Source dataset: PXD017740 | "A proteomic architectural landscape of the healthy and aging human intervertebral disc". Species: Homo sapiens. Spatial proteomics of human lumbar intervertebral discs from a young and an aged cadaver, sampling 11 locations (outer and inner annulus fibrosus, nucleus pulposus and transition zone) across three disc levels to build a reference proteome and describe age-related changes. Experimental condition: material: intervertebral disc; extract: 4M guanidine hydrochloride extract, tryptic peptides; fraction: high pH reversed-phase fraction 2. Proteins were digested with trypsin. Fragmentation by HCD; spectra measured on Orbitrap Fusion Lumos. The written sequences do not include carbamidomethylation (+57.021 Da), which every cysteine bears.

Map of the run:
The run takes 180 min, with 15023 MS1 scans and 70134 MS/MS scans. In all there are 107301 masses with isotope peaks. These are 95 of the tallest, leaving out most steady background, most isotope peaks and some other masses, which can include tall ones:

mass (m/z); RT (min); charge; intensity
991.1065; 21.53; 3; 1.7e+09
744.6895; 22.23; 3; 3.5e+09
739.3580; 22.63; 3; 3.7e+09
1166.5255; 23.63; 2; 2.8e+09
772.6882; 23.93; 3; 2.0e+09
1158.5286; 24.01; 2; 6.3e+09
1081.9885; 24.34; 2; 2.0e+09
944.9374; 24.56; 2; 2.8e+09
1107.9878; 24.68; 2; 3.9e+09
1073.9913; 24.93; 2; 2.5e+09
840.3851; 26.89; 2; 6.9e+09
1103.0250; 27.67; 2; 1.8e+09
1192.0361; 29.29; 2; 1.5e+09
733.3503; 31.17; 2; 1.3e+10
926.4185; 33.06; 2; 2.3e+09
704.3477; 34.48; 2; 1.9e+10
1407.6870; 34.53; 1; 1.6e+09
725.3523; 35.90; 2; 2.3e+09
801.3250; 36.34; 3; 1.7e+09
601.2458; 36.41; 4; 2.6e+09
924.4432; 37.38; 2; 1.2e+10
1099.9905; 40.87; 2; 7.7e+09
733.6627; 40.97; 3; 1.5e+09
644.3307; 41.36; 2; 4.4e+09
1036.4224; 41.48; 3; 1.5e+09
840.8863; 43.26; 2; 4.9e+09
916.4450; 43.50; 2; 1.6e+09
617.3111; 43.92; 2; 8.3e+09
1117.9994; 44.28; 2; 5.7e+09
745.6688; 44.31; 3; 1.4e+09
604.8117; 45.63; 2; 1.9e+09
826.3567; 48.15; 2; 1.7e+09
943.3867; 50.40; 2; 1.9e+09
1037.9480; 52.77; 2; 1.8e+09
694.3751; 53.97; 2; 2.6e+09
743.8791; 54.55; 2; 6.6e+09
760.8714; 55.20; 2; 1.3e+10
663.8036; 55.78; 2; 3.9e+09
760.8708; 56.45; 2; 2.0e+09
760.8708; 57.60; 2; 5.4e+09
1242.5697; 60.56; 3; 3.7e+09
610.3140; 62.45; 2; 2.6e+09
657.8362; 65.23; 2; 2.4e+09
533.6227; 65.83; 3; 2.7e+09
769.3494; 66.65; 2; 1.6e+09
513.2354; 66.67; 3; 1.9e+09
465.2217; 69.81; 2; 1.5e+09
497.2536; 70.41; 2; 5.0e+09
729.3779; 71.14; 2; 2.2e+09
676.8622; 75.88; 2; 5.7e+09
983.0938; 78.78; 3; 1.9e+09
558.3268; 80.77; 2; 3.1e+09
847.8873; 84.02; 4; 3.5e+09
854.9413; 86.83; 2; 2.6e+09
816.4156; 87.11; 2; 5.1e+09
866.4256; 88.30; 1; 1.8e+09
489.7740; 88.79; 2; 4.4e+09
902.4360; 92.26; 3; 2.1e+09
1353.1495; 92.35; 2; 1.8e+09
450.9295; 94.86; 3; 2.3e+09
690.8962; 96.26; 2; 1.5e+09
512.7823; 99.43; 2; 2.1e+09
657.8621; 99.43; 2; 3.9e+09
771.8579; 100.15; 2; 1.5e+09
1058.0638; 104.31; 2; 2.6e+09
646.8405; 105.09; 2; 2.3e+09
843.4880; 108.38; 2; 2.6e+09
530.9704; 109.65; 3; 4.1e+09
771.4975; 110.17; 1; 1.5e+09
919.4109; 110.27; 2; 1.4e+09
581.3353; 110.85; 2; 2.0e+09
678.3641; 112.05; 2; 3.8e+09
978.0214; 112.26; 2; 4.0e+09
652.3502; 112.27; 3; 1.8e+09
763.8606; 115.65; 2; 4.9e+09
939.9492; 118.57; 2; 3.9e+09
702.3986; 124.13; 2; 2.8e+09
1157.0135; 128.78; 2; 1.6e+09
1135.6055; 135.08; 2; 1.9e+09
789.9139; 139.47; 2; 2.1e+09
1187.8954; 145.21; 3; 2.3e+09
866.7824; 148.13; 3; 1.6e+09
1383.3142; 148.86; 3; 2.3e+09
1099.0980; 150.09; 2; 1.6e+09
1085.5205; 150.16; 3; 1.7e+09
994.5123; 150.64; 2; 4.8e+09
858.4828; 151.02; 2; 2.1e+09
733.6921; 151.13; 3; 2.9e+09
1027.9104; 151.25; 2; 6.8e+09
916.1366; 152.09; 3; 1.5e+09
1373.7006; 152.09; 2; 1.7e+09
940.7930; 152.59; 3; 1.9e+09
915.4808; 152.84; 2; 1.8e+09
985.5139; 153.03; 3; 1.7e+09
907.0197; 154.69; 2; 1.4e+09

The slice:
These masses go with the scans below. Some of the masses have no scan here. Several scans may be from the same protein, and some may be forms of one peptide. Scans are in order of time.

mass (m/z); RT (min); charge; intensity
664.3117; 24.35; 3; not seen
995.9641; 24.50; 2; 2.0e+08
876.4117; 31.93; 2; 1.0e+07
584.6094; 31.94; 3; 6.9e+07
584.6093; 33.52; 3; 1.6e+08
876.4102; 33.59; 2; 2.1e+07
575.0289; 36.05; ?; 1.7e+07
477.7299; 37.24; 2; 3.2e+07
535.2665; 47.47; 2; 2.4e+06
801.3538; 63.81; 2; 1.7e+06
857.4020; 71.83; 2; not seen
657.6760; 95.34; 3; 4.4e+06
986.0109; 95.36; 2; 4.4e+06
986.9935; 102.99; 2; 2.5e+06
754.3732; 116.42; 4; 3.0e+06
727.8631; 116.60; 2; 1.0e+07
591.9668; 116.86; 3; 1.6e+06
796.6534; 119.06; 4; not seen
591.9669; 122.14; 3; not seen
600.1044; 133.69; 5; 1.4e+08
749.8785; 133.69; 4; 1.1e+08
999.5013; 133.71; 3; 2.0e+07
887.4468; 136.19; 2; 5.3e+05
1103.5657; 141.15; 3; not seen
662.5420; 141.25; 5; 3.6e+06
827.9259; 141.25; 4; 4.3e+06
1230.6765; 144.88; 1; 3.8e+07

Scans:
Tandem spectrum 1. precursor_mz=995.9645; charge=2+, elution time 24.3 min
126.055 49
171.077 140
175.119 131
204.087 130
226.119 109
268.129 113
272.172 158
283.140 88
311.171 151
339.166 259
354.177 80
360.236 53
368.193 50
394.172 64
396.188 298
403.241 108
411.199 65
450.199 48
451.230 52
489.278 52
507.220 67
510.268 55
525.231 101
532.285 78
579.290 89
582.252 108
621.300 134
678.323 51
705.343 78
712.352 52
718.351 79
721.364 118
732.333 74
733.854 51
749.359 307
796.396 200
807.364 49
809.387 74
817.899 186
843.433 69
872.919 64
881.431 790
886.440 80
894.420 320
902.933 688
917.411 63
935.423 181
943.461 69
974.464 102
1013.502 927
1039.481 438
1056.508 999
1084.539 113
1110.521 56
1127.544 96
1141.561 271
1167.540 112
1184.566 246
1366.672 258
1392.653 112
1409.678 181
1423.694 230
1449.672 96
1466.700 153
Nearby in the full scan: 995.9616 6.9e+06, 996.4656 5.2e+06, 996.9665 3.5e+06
Proposed peptide: GEPGSAGPQGPPGPSGEEGK[+43.0058]R (confidence 25%)
Protein: Collagen alpha-2(I) chain (COL1A2, P08123), if the peptide is right
Ions assigned: y1 (175.119); int AGP (226.119); int GPQ (283.140); int PGPS (339.166); int AGPQ (354.177); int PGPSG (396.188); y3 (403.241); int PGPSGE (525.231); y4 (532.285); y6 (718.351); y19-NH3++ (894.420); y19++ (902.933); b11-H2O (917.411); b11 (935.423); y10-NH3 (1039.481); y10 (1056.508)

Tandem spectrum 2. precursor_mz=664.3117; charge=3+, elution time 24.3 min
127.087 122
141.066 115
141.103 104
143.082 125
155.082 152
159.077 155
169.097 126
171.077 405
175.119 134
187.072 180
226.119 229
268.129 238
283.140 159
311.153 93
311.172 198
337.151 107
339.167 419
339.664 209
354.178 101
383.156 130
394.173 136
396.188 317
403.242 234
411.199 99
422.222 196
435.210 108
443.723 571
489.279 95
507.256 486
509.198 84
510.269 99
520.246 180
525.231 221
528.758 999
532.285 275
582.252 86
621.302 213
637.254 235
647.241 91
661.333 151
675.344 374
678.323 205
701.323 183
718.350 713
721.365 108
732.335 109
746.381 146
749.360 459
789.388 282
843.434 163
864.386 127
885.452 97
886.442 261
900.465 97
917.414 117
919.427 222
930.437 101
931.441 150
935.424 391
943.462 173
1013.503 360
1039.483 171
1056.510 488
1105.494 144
Proposed peptide: GEPGSAGPQGPPGPSGEEGK[+43.0058]R (confidence 40%)
Protein: Collagen alpha-2(I) chain (COL1A2, P08123), if the peptide is right
Ions assigned: a2 (159.077); y1 (175.119); b2 (187.072); int AGP (226.119); int GPQ (283.140); int PGPS (339.167); int AGPQ (354.178); int PGPSG (396.188); y3 (403.242); y10-NH3++ (520.246); int PGPSGE (525.231); y10++ (528.758); y4 (532.285); y5 (661.333); y6-NH3 (701.323); y6 (718.350); b11-H2O (917.414); b11 (935.424); y10-NH3 (1039.483); y10 (1056.510)

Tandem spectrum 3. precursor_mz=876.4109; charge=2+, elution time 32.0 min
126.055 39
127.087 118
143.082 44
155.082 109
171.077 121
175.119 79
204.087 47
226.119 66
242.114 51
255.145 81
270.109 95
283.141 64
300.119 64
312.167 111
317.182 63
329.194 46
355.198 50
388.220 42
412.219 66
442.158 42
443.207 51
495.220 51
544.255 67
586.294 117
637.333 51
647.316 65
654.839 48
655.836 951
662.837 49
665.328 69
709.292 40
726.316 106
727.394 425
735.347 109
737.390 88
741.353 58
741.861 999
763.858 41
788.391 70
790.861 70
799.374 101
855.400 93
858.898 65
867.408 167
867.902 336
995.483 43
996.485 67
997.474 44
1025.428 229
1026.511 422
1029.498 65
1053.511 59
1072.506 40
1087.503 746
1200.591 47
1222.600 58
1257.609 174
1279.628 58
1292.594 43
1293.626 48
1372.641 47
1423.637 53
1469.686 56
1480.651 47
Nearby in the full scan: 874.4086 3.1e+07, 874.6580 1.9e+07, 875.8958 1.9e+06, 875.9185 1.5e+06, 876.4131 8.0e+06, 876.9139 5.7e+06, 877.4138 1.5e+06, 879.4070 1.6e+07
Proposed peptide: GPN[+0.9840]GDAGRP[+15.9949]GEPGLMGPR (confidence 90%)
Protein: Collagen alpha-2(I) chain (COL1A2, P08123)
Ions assigned: a2 (127.087); int P[+15.9949]G-CO (143.082); b2 (155.082); int P[+15.9949]G (171.077); y1 (175.119); a3 (242.114); y2-NH3 (255.145); b3 (270.109); int P[+15.9949]GE (300.119); y3-NH3 (312.167); y3 (329.194); b5 (442.158); y4-NH3 (443.207); y13++ (655.836); b8-NH3 (709.292); b8 (726.316); y7 (727.394); y15++ (741.861); y16-NH3++ (790.861); y16++ (799.374); parent-H2O++ (867.408); parent-NH3++ (867.902); b11 (1025.428); y10 (1026.511); y12-NH3 (1222.600); b14 (1292.594); b15 (1423.637); b16 (1480.651)

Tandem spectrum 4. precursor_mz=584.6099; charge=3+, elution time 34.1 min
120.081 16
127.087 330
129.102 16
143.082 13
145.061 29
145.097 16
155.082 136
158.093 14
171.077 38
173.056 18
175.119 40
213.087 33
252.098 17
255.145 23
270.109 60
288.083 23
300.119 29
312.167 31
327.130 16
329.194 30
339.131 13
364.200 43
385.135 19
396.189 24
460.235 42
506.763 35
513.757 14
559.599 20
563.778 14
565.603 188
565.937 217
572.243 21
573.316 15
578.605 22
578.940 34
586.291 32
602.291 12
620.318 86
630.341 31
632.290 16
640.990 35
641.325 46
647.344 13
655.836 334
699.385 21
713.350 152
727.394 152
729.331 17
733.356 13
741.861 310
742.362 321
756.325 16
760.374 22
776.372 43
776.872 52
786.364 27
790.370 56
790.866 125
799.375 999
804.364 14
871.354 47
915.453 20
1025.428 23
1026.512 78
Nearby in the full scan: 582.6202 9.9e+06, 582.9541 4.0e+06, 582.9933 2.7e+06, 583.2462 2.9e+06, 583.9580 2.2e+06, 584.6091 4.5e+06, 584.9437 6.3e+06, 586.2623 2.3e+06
Same neutral mass as scan 3, in a different charge state, but 2 min later. Recurring here: scan 3's b11, y1, y3, y7, y10, y13++, y15++ and y16++.
Proposed peptide: GPN[+0.9840]GDAGRP[+15.9949]GEPGLMGPR (confidence 95%)
Protein: Collagen alpha-2(I) chain (COL1A2, P08123)
Ions assigned: a2 (127.087); int P[+15.9949]G-CO (143.082); int N[+0.9840]G-CO (145.061); b2 (155.082); y1-NH3 (158.093); int P[+15.9949]G (171.077); int N[+0.9840]G (173.056); y1 (175.119); int PN[+0.9840] (213.087); b3-H2O (252.098); y2-NH3 (255.145); b3 (270.109); int N[+0.9840]GD (288.083); int P[+15.9949]GE (300.119); y3-NH3 (312.167); b4 (327.130); y3 (329.194); y7++ (364.200); int PN[+0.9840]GD (385.135); y4 (460.235); y10++ (513.757); y17+++ (565.603); y17+++ 13C (565.937); y5 (573.316); parent-H2O+++ (578.605); parent-NH3+++ (578.940); y12++ (620.318); y6 (630.341); y13++ (655.836); y14++ (713.350); y7 (727.394); y15++ (741.861); y15++ 13C (742.362); y16-H2O++ (790.370); y16-NH3++ (790.866); y16++ (799.375); b11 (1025.428); y10 (1026.512)

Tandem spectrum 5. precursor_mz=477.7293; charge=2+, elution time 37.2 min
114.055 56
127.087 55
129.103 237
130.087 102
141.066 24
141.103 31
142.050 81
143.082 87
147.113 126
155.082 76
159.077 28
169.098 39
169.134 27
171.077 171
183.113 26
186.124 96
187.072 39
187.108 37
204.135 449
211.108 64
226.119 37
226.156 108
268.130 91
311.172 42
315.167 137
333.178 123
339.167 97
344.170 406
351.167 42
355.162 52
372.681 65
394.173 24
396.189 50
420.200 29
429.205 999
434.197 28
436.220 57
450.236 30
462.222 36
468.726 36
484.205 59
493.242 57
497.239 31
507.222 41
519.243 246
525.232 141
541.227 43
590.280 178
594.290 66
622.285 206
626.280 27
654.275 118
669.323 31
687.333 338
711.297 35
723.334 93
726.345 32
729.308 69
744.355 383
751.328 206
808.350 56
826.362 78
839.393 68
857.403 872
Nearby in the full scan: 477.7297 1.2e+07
Proposed peptide: PPGPSGEEGK (confidence 99%)
Protein: Collagen alpha-2(I) chain (COL1A2, P08123)
Ions assigned: int PG-CO (127.087); y1-H2O (129.103); y1-NH3 (130.087); y1 (147.113); int PG (155.082); int GE-CO (159.077); y2-H2O (186.124); int GE (187.072); y2-NH3 (187.108); y2 (204.135); y3-H2O (315.167); y3 (333.178); int PGPS (339.167); int PGPSG (396.189); y9-H2O++ (420.200); y9++ (429.205); b5 (436.220); y4 (462.222); parent-H2O++ (468.726); b6 (493.242); y5 (519.243); int PGPSGE (525.232); a7 (594.290); b7 (622.285); a8 (723.334); b8 (751.328); b9 (808.350); y9-H2O (839.393); y9 (857.403)

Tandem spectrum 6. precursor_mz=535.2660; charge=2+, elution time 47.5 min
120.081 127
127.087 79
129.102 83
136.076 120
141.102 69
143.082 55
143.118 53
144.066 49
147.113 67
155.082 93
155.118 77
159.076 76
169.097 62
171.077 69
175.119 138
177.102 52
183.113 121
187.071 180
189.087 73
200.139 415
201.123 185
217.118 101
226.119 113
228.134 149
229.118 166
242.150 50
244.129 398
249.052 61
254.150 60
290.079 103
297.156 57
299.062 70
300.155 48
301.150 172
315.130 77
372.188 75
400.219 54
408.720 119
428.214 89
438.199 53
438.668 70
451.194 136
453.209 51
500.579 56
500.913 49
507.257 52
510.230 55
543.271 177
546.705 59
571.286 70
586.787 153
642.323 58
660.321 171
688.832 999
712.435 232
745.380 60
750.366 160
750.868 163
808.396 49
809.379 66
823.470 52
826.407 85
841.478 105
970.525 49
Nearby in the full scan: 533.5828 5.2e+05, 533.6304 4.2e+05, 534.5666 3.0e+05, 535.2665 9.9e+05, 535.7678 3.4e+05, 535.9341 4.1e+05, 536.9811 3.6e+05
Proposed peptide: GEIGAVGNAGPAG (confidence 99%)
Protein: Collagen alpha-2(I) chain (COL1A2, P08123)
Ions assigned: a2 (159.076); b2 (187.071); y3-H2O (226.119); y3 (244.129); b3 (300.155); y4 (301.150); y5 (372.188); a5 (400.219); b5 (428.214); y8 (642.323); b10-H2O (808.396); b10-NH3 (809.379); b10 (826.407)

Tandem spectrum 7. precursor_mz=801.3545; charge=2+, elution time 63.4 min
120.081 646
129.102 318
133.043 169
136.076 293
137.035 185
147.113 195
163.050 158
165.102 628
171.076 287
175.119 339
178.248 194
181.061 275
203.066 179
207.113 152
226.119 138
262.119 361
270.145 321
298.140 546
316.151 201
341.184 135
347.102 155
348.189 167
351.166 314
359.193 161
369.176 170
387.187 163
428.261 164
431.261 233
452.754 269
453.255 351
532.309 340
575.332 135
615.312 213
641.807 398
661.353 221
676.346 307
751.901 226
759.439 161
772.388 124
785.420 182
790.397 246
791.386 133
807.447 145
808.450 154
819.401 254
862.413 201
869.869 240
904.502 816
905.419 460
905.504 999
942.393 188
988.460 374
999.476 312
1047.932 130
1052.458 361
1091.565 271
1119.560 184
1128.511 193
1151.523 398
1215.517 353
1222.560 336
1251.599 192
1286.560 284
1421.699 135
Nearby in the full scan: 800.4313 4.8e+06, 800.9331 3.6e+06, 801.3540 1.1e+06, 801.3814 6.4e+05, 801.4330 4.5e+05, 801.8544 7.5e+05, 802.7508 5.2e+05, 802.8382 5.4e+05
Proposed peptide: N[+0.9840]SIAYM[+15.9949]DEETGNLK (confidence 98%)
Protein: Collagen alpha-2(I) chain (COL1A2, P08123)
Ions assigned: y1-H2O (129.102); imm. Y (136.076); y1 (147.113); b2 (203.066); b3-H2O (298.140); b3 (316.151); a4 (359.193); b4-H2O (369.176); b4 (387.187); y4 (431.261); y5 (532.309); y6 (661.353); y7-H2O (772.388); y7 (790.397); y8 (905.419); y9-CH4SO (988.460); y9 (1052.458); y10-CH4SO (1151.523); y10 (1215.517); y11-CH4SO (1222.560); y11 (1286.560)

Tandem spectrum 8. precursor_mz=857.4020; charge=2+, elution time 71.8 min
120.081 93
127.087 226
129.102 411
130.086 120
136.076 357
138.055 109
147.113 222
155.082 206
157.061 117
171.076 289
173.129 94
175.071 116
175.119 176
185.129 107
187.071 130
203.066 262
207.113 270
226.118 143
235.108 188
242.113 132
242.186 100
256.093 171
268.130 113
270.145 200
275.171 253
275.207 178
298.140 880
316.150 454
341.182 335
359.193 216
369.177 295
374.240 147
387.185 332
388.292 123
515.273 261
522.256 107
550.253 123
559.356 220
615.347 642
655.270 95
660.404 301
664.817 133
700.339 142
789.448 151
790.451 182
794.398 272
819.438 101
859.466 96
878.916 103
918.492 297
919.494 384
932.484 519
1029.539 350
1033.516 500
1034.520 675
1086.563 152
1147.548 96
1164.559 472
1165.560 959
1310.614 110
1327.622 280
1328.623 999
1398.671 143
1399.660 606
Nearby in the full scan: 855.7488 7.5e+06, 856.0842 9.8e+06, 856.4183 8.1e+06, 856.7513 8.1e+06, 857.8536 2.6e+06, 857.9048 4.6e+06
Relative to scan 7, the neutral mass is about 112.10 Da heavier. Recurring here: that scan's b2, b3, b4 and y1. Moved by the same mass: that scan's y9 to 1164.559 (y10 here), y10 to 1327.622 (y11 here).
Proposed peptide: N[+0.9840]SIAYMDEETGNLKK (confidence 98%)
Protein: Collagen alpha-2(I) chain (COL1A2, P08123)
Ions assigned: y1-H2O (129.102); y1-NH3 (130.086); imm. Y (136.076); y1 (147.113); a2 (175.071); b2 (203.066); y2 (275.207); b3-H2O (298.140); b3 (316.150); a4 (359.193); b4-H2O (369.177); b4 (387.185); y3 (388.292); a5 (522.256); b5 (550.253); y5 (559.356); y6 (660.404); y7 (789.448); y8 (918.492); y9 (1033.516); y10 (1164.559); y11 (1327.622)

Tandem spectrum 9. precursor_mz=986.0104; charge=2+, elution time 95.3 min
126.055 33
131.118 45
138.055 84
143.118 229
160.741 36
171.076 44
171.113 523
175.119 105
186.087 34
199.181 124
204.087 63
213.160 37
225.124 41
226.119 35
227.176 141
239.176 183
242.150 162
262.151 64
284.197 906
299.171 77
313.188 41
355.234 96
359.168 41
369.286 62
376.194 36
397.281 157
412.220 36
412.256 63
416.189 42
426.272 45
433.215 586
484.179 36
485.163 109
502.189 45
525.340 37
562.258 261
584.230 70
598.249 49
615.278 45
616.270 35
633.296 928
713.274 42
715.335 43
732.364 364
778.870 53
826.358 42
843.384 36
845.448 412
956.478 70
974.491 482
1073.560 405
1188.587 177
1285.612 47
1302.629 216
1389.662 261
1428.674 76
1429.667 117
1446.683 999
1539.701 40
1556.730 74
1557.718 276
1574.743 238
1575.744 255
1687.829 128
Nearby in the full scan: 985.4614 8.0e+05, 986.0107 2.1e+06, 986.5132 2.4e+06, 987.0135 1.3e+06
Proposed peptide: AVILQGSNDVELVAEGNSR (confidence 99%)
Protein: Collagen alpha-2(I) chain (COL1A2, P08123)
Ions assigned: a2 (143.118); b2 (171.113); y1 (175.119); int QG (186.087); int IL-CO (199.181); int VI (213.160); int IL (227.176); int LQ (242.150); y2 (262.151); b3 (284.197); int LQG (299.171); int ILQ (355.234); y3-NH3 (359.168); a4 (369.286); y3 (376.194); b4 (397.281); int ILQG (412.256); y4-NH3 (416.189); y4 (433.215); b5 (525.340); y5 (562.258); y6-NH3 (616.270); y6 (633.296); y7-NH3 (715.335); y7 (732.364); y15-H2O++ (778.870); y8 (845.448); y9-H2O (956.478); y9 (974.491); y10 (1073.560); y11 (1188.587); y12-NH3 (1285.612); y12 (1302.629); y13 (1389.662); y14-H2O (1428.674); y14-NH3 (1429.667); y14 (1446.683); y15-H2O (1556.730); y15-NH3 (1557.718); y15 (1574.743); y15 13C (1575.744); y16 (1687.829)

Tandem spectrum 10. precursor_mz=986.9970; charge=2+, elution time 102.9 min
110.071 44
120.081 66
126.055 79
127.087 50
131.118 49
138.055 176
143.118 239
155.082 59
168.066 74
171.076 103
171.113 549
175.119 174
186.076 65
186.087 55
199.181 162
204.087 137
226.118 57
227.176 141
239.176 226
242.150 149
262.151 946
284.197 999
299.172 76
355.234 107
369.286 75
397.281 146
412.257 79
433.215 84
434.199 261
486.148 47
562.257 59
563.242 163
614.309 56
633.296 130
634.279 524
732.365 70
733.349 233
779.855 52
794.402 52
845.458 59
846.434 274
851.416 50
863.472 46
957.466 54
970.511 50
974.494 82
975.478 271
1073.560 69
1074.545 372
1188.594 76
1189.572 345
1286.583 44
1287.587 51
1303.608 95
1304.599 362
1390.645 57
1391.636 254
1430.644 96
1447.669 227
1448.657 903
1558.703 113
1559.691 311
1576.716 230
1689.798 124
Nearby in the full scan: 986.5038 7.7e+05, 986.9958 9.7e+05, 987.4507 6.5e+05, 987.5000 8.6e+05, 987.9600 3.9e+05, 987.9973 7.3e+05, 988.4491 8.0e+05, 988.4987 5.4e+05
Against scan 9, this peptide measures about 1.97 Da heavier. Recurring here: scan 9's b2, b3, b4, y1 and y2. Shifted by that mass: scan 9's y12 to 1304.599, y13 to 1391.636, y14 to 1448.657, y15 to 1576.716, y16 to 1689.798.
Proposed peptide: AVILQGSN[+0.9840]DVELVAEGN[+0.9840]SR (confidence 95%)
Protein: Collagen alpha-2(I) chain (COL1A2, P08123)
Ions assigned: a2 (143.118); b2 (171.113); y1 (175.119); int QG (186.087); int IL-CO (199.181); int IL (227.176); int LQ (242.150); y2 (262.151); b3 (284.197); int LQG (299.172); int ILQ (355.234); a4 (369.286); b4 (397.281); int ILQG (412.257); y4 (434.199); y5 (563.242); y6 (634.279); y7 (733.349); y15-H2O++ (779.855); y8 (846.434); y9-H2O (957.466); y9 (975.478); y10 (1074.545); y11 (1189.572); y12-H2O (1286.583); y12-H2O 13C (1287.587); y12 (1304.599); y13 (1391.636); y14-H2O (1430.644); y14 (1448.657); y15-H2O (1558.703); y15-NH3 (1559.691); y15 (1576.716); y16 (1689.798)

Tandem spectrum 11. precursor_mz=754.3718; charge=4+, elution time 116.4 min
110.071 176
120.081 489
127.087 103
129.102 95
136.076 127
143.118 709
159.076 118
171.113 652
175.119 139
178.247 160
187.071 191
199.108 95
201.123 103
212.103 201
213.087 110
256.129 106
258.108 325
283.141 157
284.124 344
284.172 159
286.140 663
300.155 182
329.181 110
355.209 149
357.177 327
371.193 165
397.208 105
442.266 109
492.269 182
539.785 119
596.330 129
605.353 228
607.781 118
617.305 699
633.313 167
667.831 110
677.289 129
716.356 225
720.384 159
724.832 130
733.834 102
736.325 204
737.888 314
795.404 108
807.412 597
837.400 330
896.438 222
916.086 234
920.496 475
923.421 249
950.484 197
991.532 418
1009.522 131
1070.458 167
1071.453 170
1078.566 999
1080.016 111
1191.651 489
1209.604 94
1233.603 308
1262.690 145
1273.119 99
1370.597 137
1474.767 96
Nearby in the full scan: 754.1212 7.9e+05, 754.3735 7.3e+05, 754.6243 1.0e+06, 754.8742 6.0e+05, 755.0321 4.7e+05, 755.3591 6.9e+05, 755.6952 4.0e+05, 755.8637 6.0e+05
Proposed peptide: VADALTNAVAHVDDM[+15.9949]PN[+0.9840]ALSALSDLHAHK as its M+1 isotope (confidence 80%) or VADALTN[+0.9840]AVAHVDDM[+15.9949]PN[+0.9840]ALSALSDLHAHK (confidence 5%)
Either deamidation, or the instrument picked a heavier isotope.
Protein: Hemoglobin subunit alpha (HBA1, P69905) (or a close relative)
Ions assigned under the best match: imm. H (110.071); y1-H2O (129.102); a2 (143.118); int SA (159.076); b2 (171.113); int AD (187.071); int LS (201.123); int PN[+0.9840] (213.087); int ADA (258.108); int PN[+0.9840]A (284.124); y2 (284.172); b3 (286.140); int DAL (300.155); a4 (329.181); y3 (355.209); b4 (357.177); int ADAL (371.193); int PN[+0.9840]AL (397.208); y4 (492.269); y10++ (539.785); y11++ (596.330); y5 (605.353); y6 (720.384); y14++ (737.888); y7 (807.412); y8 (920.496); y9 (991.532); y10 (1078.566); y20++ (1080.016); y11 (1191.651); y12 (1262.690); y14 (1474.767)

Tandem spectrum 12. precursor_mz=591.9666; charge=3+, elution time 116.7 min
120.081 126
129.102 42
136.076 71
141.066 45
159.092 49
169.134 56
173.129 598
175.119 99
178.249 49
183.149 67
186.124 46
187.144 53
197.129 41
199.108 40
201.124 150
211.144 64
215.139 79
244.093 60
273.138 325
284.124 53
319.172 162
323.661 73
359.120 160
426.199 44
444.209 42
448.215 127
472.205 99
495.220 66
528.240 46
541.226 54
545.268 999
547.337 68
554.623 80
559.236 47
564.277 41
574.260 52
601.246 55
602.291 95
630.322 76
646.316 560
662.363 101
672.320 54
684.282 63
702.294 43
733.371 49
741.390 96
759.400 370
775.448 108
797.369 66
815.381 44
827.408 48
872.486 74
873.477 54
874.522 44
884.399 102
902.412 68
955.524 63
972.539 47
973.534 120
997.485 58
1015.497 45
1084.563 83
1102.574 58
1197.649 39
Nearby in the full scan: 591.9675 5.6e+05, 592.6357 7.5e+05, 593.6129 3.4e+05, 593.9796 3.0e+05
Proposed peptide: SLN[+0.9840]N[+0.9840]QIETLLTPEGSR (confidence 55%) or SLNN[+0.9840]Q[+0.9840]IETLLTPEGSR (confidence 25%) or SLN[+0.9840]NQ[+0.9840]IETLLTPEGSR (confidence 20%)
The site of the modification is ambiguous.
Protein: Collagen alpha-2(I) chain (COL1A2, P08123)
Ions assigned under the best match: a2 (173.129); y1 (175.119); int TL-CO (187.144); int TL-H2O (197.129); int TP (199.108); b2 (201.124); int TL (215.139); int N[+0.9840]Q (244.093); y5++ (273.138); int PEG (284.124); y3 (319.172); y6++ (323.661); int N[+0.9840]N[+0.9840]Q (359.120); y4 (448.215); int LN[+0.9840]N[+0.9840]Q (472.205); y5-NH3 (528.240); b5-H2O (541.226); y5 (545.268); b5 (559.236); y6 (646.316); b6 (672.320); y7-H2O (741.390); y7 (759.400); y8 (872.486); b8-H2O (884.399); b8 (902.412); y9-H2O (955.524); y9 (973.534); b9-H2O (997.485); b9 (1015.497); y10-H2O (1084.563); y10 (1102.574); y11-H2O (1197.649)

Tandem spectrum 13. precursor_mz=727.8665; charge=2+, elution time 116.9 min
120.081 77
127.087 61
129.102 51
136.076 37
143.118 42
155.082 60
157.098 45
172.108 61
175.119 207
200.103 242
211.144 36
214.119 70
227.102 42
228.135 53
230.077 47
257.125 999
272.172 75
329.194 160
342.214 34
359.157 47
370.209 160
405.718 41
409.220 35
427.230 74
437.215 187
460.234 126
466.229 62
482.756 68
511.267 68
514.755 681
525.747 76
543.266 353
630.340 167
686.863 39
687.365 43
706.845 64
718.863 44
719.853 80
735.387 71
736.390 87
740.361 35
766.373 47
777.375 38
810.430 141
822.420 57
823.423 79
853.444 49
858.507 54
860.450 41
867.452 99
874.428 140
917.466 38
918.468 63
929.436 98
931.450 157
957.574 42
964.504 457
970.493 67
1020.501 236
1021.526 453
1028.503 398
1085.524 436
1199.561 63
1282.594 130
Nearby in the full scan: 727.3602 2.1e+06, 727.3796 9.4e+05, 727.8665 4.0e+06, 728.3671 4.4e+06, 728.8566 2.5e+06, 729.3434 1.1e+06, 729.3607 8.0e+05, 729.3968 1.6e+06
Proposed peptide: [+43.0058]-GVGLGPGPM[+15.9949]GLMGPR (confidence 75%)
Protein: Collagen alpha-2(I) chain (COL1A2, P08123), if the peptide is right
Ions assigned: int GP-CO (127.087); int VG-CO (129.102); int GP (155.082); int VG (157.098); a2 (172.108); y1 (175.119); b2 (200.103); int GLG (228.135); b3 (257.125); y2 (272.172); y3 (329.194); a4 (342.214); b4 (370.209); b5-H2O (409.220); b5 (427.230); y4 (460.234); y9++ (466.229); y10-CH4SO++ (482.756); y11-CH4SO++ (511.267); y10++ (514.755); y11++ (543.266); y6 (630.340); parent-H2O++ (718.863); y7 (777.375); y8-CH4SO (810.430); y9-CH4SO (867.452); y8 (874.428); y9 (931.450); y10-CH4SO (964.504); y11-CH4SO (1021.526); y10 (1028.503); y11 (1085.524)

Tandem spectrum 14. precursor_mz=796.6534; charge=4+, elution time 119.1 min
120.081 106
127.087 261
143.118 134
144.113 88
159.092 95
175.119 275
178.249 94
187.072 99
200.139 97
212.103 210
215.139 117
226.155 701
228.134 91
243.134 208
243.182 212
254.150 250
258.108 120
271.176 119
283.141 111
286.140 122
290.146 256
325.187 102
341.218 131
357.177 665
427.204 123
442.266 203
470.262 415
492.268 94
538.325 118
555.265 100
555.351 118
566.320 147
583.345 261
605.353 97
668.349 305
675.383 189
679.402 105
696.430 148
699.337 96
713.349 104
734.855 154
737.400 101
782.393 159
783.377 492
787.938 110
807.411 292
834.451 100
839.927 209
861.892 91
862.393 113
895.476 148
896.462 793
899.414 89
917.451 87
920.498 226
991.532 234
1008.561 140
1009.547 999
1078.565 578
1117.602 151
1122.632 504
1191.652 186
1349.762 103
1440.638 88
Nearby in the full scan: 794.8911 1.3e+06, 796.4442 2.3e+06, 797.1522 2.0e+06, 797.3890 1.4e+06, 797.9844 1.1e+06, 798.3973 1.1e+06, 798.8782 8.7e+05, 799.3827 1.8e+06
Proposed peptide: K[+43.0058]VADALTNAVAHVDDM[+15.9949]PNALSALSDLHAHK (confidence 30%) or [+43.0058]-KVADALTNAVAHVDDM[+15.9949]PNALSALSDLHAHK (confidence 10%)
The site of the modification is ambiguous.
Protein: Hemoglobin subunit alpha (HBA1, P69905) (or a close relative), if the peptide is right
Ions assigned under the best match: b2-H2O++ (127.087); a1 (144.113); a2 (243.182); b2-NH3 (254.150); int ADA (258.108); b2 (271.176); int PNA (283.141); int VAD (286.140); b3-NH3 (325.187); int VADA (357.177); y4 (492.268); y5 (605.353); y14++ (737.400); b15++ (782.393); y7 (807.411); y8 (920.498); y9 (991.532); y10 (1078.565); y11 (1191.652)

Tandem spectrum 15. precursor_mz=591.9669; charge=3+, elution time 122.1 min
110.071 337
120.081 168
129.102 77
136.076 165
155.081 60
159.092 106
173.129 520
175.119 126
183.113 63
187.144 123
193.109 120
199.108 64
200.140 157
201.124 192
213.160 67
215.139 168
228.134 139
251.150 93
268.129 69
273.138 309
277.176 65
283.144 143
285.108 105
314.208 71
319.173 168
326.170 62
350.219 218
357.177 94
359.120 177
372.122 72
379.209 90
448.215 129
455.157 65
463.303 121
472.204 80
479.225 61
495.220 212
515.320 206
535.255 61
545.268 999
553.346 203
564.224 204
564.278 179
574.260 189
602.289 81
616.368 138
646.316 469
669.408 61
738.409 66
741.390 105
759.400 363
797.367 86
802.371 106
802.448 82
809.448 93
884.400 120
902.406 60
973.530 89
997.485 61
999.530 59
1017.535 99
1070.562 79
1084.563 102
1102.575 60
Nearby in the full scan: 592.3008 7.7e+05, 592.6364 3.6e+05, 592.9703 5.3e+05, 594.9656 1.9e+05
Proposed peptide: SLN[+0.9840]N[+0.9840]QIETLLTPEGSR (confidence 55%) or SLNN[+0.9840]Q[+0.9840]IETLLTPEGSR (confidence 25%) or SLN[+0.9840]NQ[+0.9840]IETLLTPEGSR (confidence 20%)
The site of the modification is ambiguous.
Protein: Collagen alpha-2(I) chain (COL1A2, P08123)
Ions assigned under the best match: a2 (173.129); y1 (175.119); b2-H2O (183.113); int TL-CO (187.144); int TP (199.108); b2 (201.124); int TL (215.139); y5++ (273.138); y3 (319.173); int N[+0.9840]QI (357.177); int N[+0.9840]N[+0.9840]Q (359.120); y4 (448.215); int LN[+0.9840]N[+0.9840]Q (472.204); y5 (545.268); y6 (646.316); y7-H2O (741.390); y7 (759.400); b8-H2O (884.400); b8 (902.406); y9 (973.530); b9-H2O (997.485); y10-H2O (1084.563); y10 (1102.575)

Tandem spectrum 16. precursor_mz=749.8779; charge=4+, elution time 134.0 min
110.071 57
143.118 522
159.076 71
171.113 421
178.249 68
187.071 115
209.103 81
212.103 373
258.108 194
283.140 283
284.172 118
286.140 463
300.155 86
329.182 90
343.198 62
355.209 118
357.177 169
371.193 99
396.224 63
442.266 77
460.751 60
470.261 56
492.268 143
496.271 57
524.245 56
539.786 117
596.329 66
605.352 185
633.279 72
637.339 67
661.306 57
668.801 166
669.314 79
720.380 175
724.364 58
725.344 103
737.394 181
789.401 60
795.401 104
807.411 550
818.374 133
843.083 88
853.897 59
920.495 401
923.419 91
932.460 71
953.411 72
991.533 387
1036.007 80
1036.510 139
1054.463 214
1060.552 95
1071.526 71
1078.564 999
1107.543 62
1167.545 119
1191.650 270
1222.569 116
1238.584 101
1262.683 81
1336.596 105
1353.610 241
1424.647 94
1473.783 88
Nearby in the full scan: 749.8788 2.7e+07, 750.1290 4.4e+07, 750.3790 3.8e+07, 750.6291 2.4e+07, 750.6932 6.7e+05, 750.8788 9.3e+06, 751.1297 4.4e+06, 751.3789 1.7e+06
Proposed peptide: VADALTNAVAHVDDMPNALSALSDLHAHK (confidence 99%)
Protein: Hemoglobin subunit alpha (HBA1, P69905) (or a close relative)
Ions assigned: imm. H (110.071); a2 (143.118); int SA (159.076); b2 (171.113); int AD (187.071); int AH (209.103); int PN (212.103); int ADA (258.108); int PNA (283.140); y2 (284.172); b3 (286.140); int DAL (300.155); a4 (329.182); int ALSA (343.198); y3 (355.209); b4 (357.177); int ADAL (371.193); int PNAL (396.224); a5 (442.266); y8++ (460.751); b5 (470.261); y4 (492.268); y9++ (496.271); y10++ (539.786); y11++ (596.329); y5 (605.352); y6 (720.380); y14++ (737.394); y7-H2O (789.401); y7 (807.411); y24+++ (843.083); y8 (920.495); y9 (991.533); y19++ (1036.007); y19++ 13C (1036.510); y10-H2O (1060.552); y20++ (1071.526); y10 (1078.564); y11 (1191.650); y12 (1262.683); y14 (1473.783)

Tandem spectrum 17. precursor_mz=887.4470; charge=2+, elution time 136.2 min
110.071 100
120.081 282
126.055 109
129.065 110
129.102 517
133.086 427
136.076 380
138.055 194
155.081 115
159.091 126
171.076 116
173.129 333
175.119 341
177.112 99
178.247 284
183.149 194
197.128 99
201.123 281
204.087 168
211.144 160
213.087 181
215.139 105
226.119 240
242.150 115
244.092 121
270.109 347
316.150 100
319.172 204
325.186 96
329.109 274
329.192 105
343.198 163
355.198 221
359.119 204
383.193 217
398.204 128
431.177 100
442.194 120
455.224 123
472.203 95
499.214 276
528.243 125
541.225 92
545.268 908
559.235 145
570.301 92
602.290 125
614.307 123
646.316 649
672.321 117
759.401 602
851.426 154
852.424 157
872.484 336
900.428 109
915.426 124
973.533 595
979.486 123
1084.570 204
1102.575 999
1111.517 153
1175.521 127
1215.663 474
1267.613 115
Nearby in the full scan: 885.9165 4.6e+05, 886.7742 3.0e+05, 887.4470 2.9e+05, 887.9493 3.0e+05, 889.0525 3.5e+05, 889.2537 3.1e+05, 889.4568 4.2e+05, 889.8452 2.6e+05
Proposed peptide: SLN[+0.9840]N[+0.9840]QIETLLTPEGSR (confidence 98%)
Protein: Collagen alpha-2(I) chain (COL1A2, P08123)
Ions assigned: a2 (173.129); y1 (175.119); int TL-H2O (197.128); b2 (201.123); int TL (215.139); int QI (242.150); int N[+0.9840]Q (244.092); b3 (316.150); y3 (319.172); int N[+0.9840]N[+0.9840]Q (359.119); b4 (431.177); int LN[+0.9840]N[+0.9840]Q (472.203); y5-NH3 (528.243); b5-H2O (541.225); y5 (545.268); b5 (559.235); y6 (646.316); b6 (672.321); y7 (759.401); y8 (872.484); y9 (973.533); y10-H2O (1084.570); y10 (1102.575); y11 (1215.663)

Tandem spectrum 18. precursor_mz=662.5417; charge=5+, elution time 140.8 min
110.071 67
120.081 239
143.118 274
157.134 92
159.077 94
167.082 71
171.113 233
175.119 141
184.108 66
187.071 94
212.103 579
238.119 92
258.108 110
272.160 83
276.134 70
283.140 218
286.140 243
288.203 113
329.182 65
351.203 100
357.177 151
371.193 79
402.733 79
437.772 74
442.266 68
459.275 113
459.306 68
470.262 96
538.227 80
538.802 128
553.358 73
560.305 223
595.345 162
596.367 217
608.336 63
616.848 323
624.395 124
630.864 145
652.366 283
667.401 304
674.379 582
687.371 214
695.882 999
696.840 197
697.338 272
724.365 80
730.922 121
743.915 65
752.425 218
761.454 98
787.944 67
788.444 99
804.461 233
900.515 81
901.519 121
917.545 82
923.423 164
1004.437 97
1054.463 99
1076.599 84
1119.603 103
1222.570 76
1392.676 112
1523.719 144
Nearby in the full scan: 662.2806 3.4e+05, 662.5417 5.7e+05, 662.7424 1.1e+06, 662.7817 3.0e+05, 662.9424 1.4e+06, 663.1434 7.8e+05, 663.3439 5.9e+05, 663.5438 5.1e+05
Compared with scan 16, the neutral mass is about 312.19 Da heavier. The peaks in common include that scan's b2, b3, b4 and b5. Shifted by that mass: that scan's y2 to 596.367 (y4 here), y3 to 667.401 (y5 here), y4 to 804.461 (y6 here), y5 to 917.545 (y7 here), y7 to 1119.603 (y9 here).
Proposed peptide: VADALTNAVAHVDDMPNALSALSDLHAHK[+43.0058]LR (confidence 90%)
Protein: Hemoglobin subunit alpha (HBA1, P69905) (or a close relative)
Ions assigned: imm. H (110.071); a2 (143.118); int SA (159.077); b2 (171.113); y1 (175.119); int PN-CO (184.108); int AD (187.071); int PN (212.103); int ADA (258.108); int ALS (272.160); int PNA (283.140); b3 (286.140); y2 (288.203); a4 (329.182); b4 (357.177); int ADAL (371.193); y6++ (402.733); a5 (442.266); y7++ (459.275); y3 (459.306); b5 (470.262); y9++ (560.305); y4 (596.367); y10-NH3++ (608.336); y10++ (616.848); y11++ (652.366); y5 (667.401); y12-NH3++ (687.371); y12++ (695.882); b14++ (696.840); b14++ 13C (697.338); y13-NH3++ (743.915); y13++ (752.425); y14++ (787.944); y14++ 13C (788.444); y6 (804.461); y7-NH3 (900.515); y7 (917.545); y9 (1119.603); b14 (1392.676); b15 (1523.719)

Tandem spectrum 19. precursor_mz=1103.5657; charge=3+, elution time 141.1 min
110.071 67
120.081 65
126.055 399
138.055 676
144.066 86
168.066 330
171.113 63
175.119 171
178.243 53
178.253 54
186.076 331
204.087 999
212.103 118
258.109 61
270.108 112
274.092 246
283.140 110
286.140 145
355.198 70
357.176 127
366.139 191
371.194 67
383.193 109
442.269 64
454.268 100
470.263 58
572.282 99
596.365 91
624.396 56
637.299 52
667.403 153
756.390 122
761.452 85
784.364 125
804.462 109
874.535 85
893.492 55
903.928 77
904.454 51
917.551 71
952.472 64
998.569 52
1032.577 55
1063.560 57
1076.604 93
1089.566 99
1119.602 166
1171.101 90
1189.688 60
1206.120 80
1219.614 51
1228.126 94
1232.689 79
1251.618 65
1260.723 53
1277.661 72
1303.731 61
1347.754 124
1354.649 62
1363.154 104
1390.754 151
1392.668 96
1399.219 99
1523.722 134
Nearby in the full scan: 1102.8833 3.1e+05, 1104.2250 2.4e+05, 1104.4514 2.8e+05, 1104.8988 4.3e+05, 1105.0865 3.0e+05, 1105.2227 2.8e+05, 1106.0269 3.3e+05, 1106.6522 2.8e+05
The same neutral mass as scan 18, at another charge and at about the same time. The peaks in common include that scan's b14, b15, y1, y4, y5, y6, y7 and y9.
Proposed peptide: VADALTNAVAHVDDMPNALSALSDLHAHK[+43.0058]LR (confidence 85%)
Protein: Hemoglobin subunit alpha (HBA1, P69905) (or a close relative)
Ions assigned: imm. H (110.071); b2 (171.113); y1 (175.119); int ADA (258.109); int PNA (283.140); b3 (286.140); b4 (357.176); int ADAL (371.194); a5 (442.269); b5 (470.263); y4 (596.365); y5 (667.403); b8 (756.390); y6 (804.462); y16++ (893.492); y7 (917.551); y8 (1032.577); b11 (1063.560); y9 (1119.602); y10 (1232.689); b13 (1277.661); y11 (1303.731); y12 (1390.754); b14 (1392.668); b15 (1523.722)

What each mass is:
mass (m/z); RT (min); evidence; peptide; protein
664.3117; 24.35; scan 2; GEPGSAGPQGPPGPSGEEGK[+43.0058]R (only a guess); COL1A2, if the peptide is right
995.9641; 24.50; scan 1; GEPGSAGPQGPPGPSGEEGK[+43.0058]R (only a guess); COL1A2, if the peptide is right
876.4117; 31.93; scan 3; GPN[+0.9840]GDAGRP[+15.9949]GEPGLMGPR; COL1A2
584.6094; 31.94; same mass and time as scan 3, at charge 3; GPN[+0.9840]GDAGRP[+15.9949]GEPGLMGPR; COL1A2
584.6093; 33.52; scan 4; GPN[+0.9840]GDAGRP[+15.9949]GEPGLMGPR; COL1A2
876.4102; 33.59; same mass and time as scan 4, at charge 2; GPN[+0.9840]GDAGRP[+15.9949]GEPGLMGPR; COL1A2
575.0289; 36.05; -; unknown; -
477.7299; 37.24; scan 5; PPGPSGEEGK; COL1A2
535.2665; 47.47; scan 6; GEIGAVGNAGPAG; COL1A2
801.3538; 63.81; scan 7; N[+0.9840]SIAYM[+15.9949]DEETGNLK; COL1A2
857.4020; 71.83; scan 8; N[+0.9840]SIAYMDEETGNLKK; COL1A2
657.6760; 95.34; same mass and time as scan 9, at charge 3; AVILQGSNDVELVAEGNSR; COL1A2
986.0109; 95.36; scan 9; AVILQGSNDVELVAEGNSR; COL1A2
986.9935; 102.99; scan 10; AVILQGSN[+0.9840]DVELVAEGN[+0.9840]SR; COL1A2
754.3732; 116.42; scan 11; VADALTNAVAHVDDM[+15.9949]PN[+0.9840]ALSALSDLHAHK as its M+1 isotope (uncertain); HBA1 (or a close relative)
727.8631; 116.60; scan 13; [+43.0058]-GVGLGPGPM[+15.9949]GLMGPR (uncertain); COL1A2, if the peptide is right
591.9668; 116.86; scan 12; SLN[+0.9840]N[+0.9840]QIETLLTPEGSR (site uncertain); COL1A2
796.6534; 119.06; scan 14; K[+43.0058]VADALTNAVAHVDDM[+15.9949]PNALSALSDLHAHK (only a guess); HBA1 (or a close relative), if the peptide is right
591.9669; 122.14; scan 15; SLN[+0.9840]N[+0.9840]QIETLLTPEGSR (site uncertain); COL1A2
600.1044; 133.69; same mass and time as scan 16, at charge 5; VADALTNAVAHVDDMPNALSALSDLHAHK; HBA1 (or a close relative)
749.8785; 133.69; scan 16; VADALTNAVAHVDDMPNALSALSDLHAHK; HBA1 (or a close relative)
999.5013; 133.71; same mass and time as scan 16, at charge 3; VADALTNAVAHVDDMPNALSALSDLHAHK; HBA1 (or a close relative)
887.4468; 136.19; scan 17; SLN[+0.9840]N[+0.9840]QIETLLTPEGSR; COL1A2
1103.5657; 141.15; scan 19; VADALTNAVAHVDDMPNALSALSDLHAHK[+43.0058]LR; HBA1 (or a close relative)
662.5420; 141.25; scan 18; VADALTNAVAHVDDMPNALSALSDLHAHK[+43.0058]LR; HBA1 (or a close relative)
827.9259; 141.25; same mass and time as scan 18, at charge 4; VADALTNAVAHVDDMPNALSALSDLHAHK[+43.0058]LR; HBA1 (or a close relative)
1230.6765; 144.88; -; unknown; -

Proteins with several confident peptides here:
- Scans 3, 4, 5, 6, 7, 8, 9, 10, 12, 15 and 17: 7 peptides of Collagen alpha-2(I) chain (COL1A2, P08123). These scans cover residues 265-277, 371-380, 433-450, 1141-1156 and 1274-1307 of its 1366 residues. Scans 1, 2 and 13 may belong here too.
- Scans 11, 16, 18 and 19: 2 peptides of Hemoglobin subunit alpha (HBA1, P69905). These scans cover residues 63-93 of its 142 residues. Scan 14 may belong here too.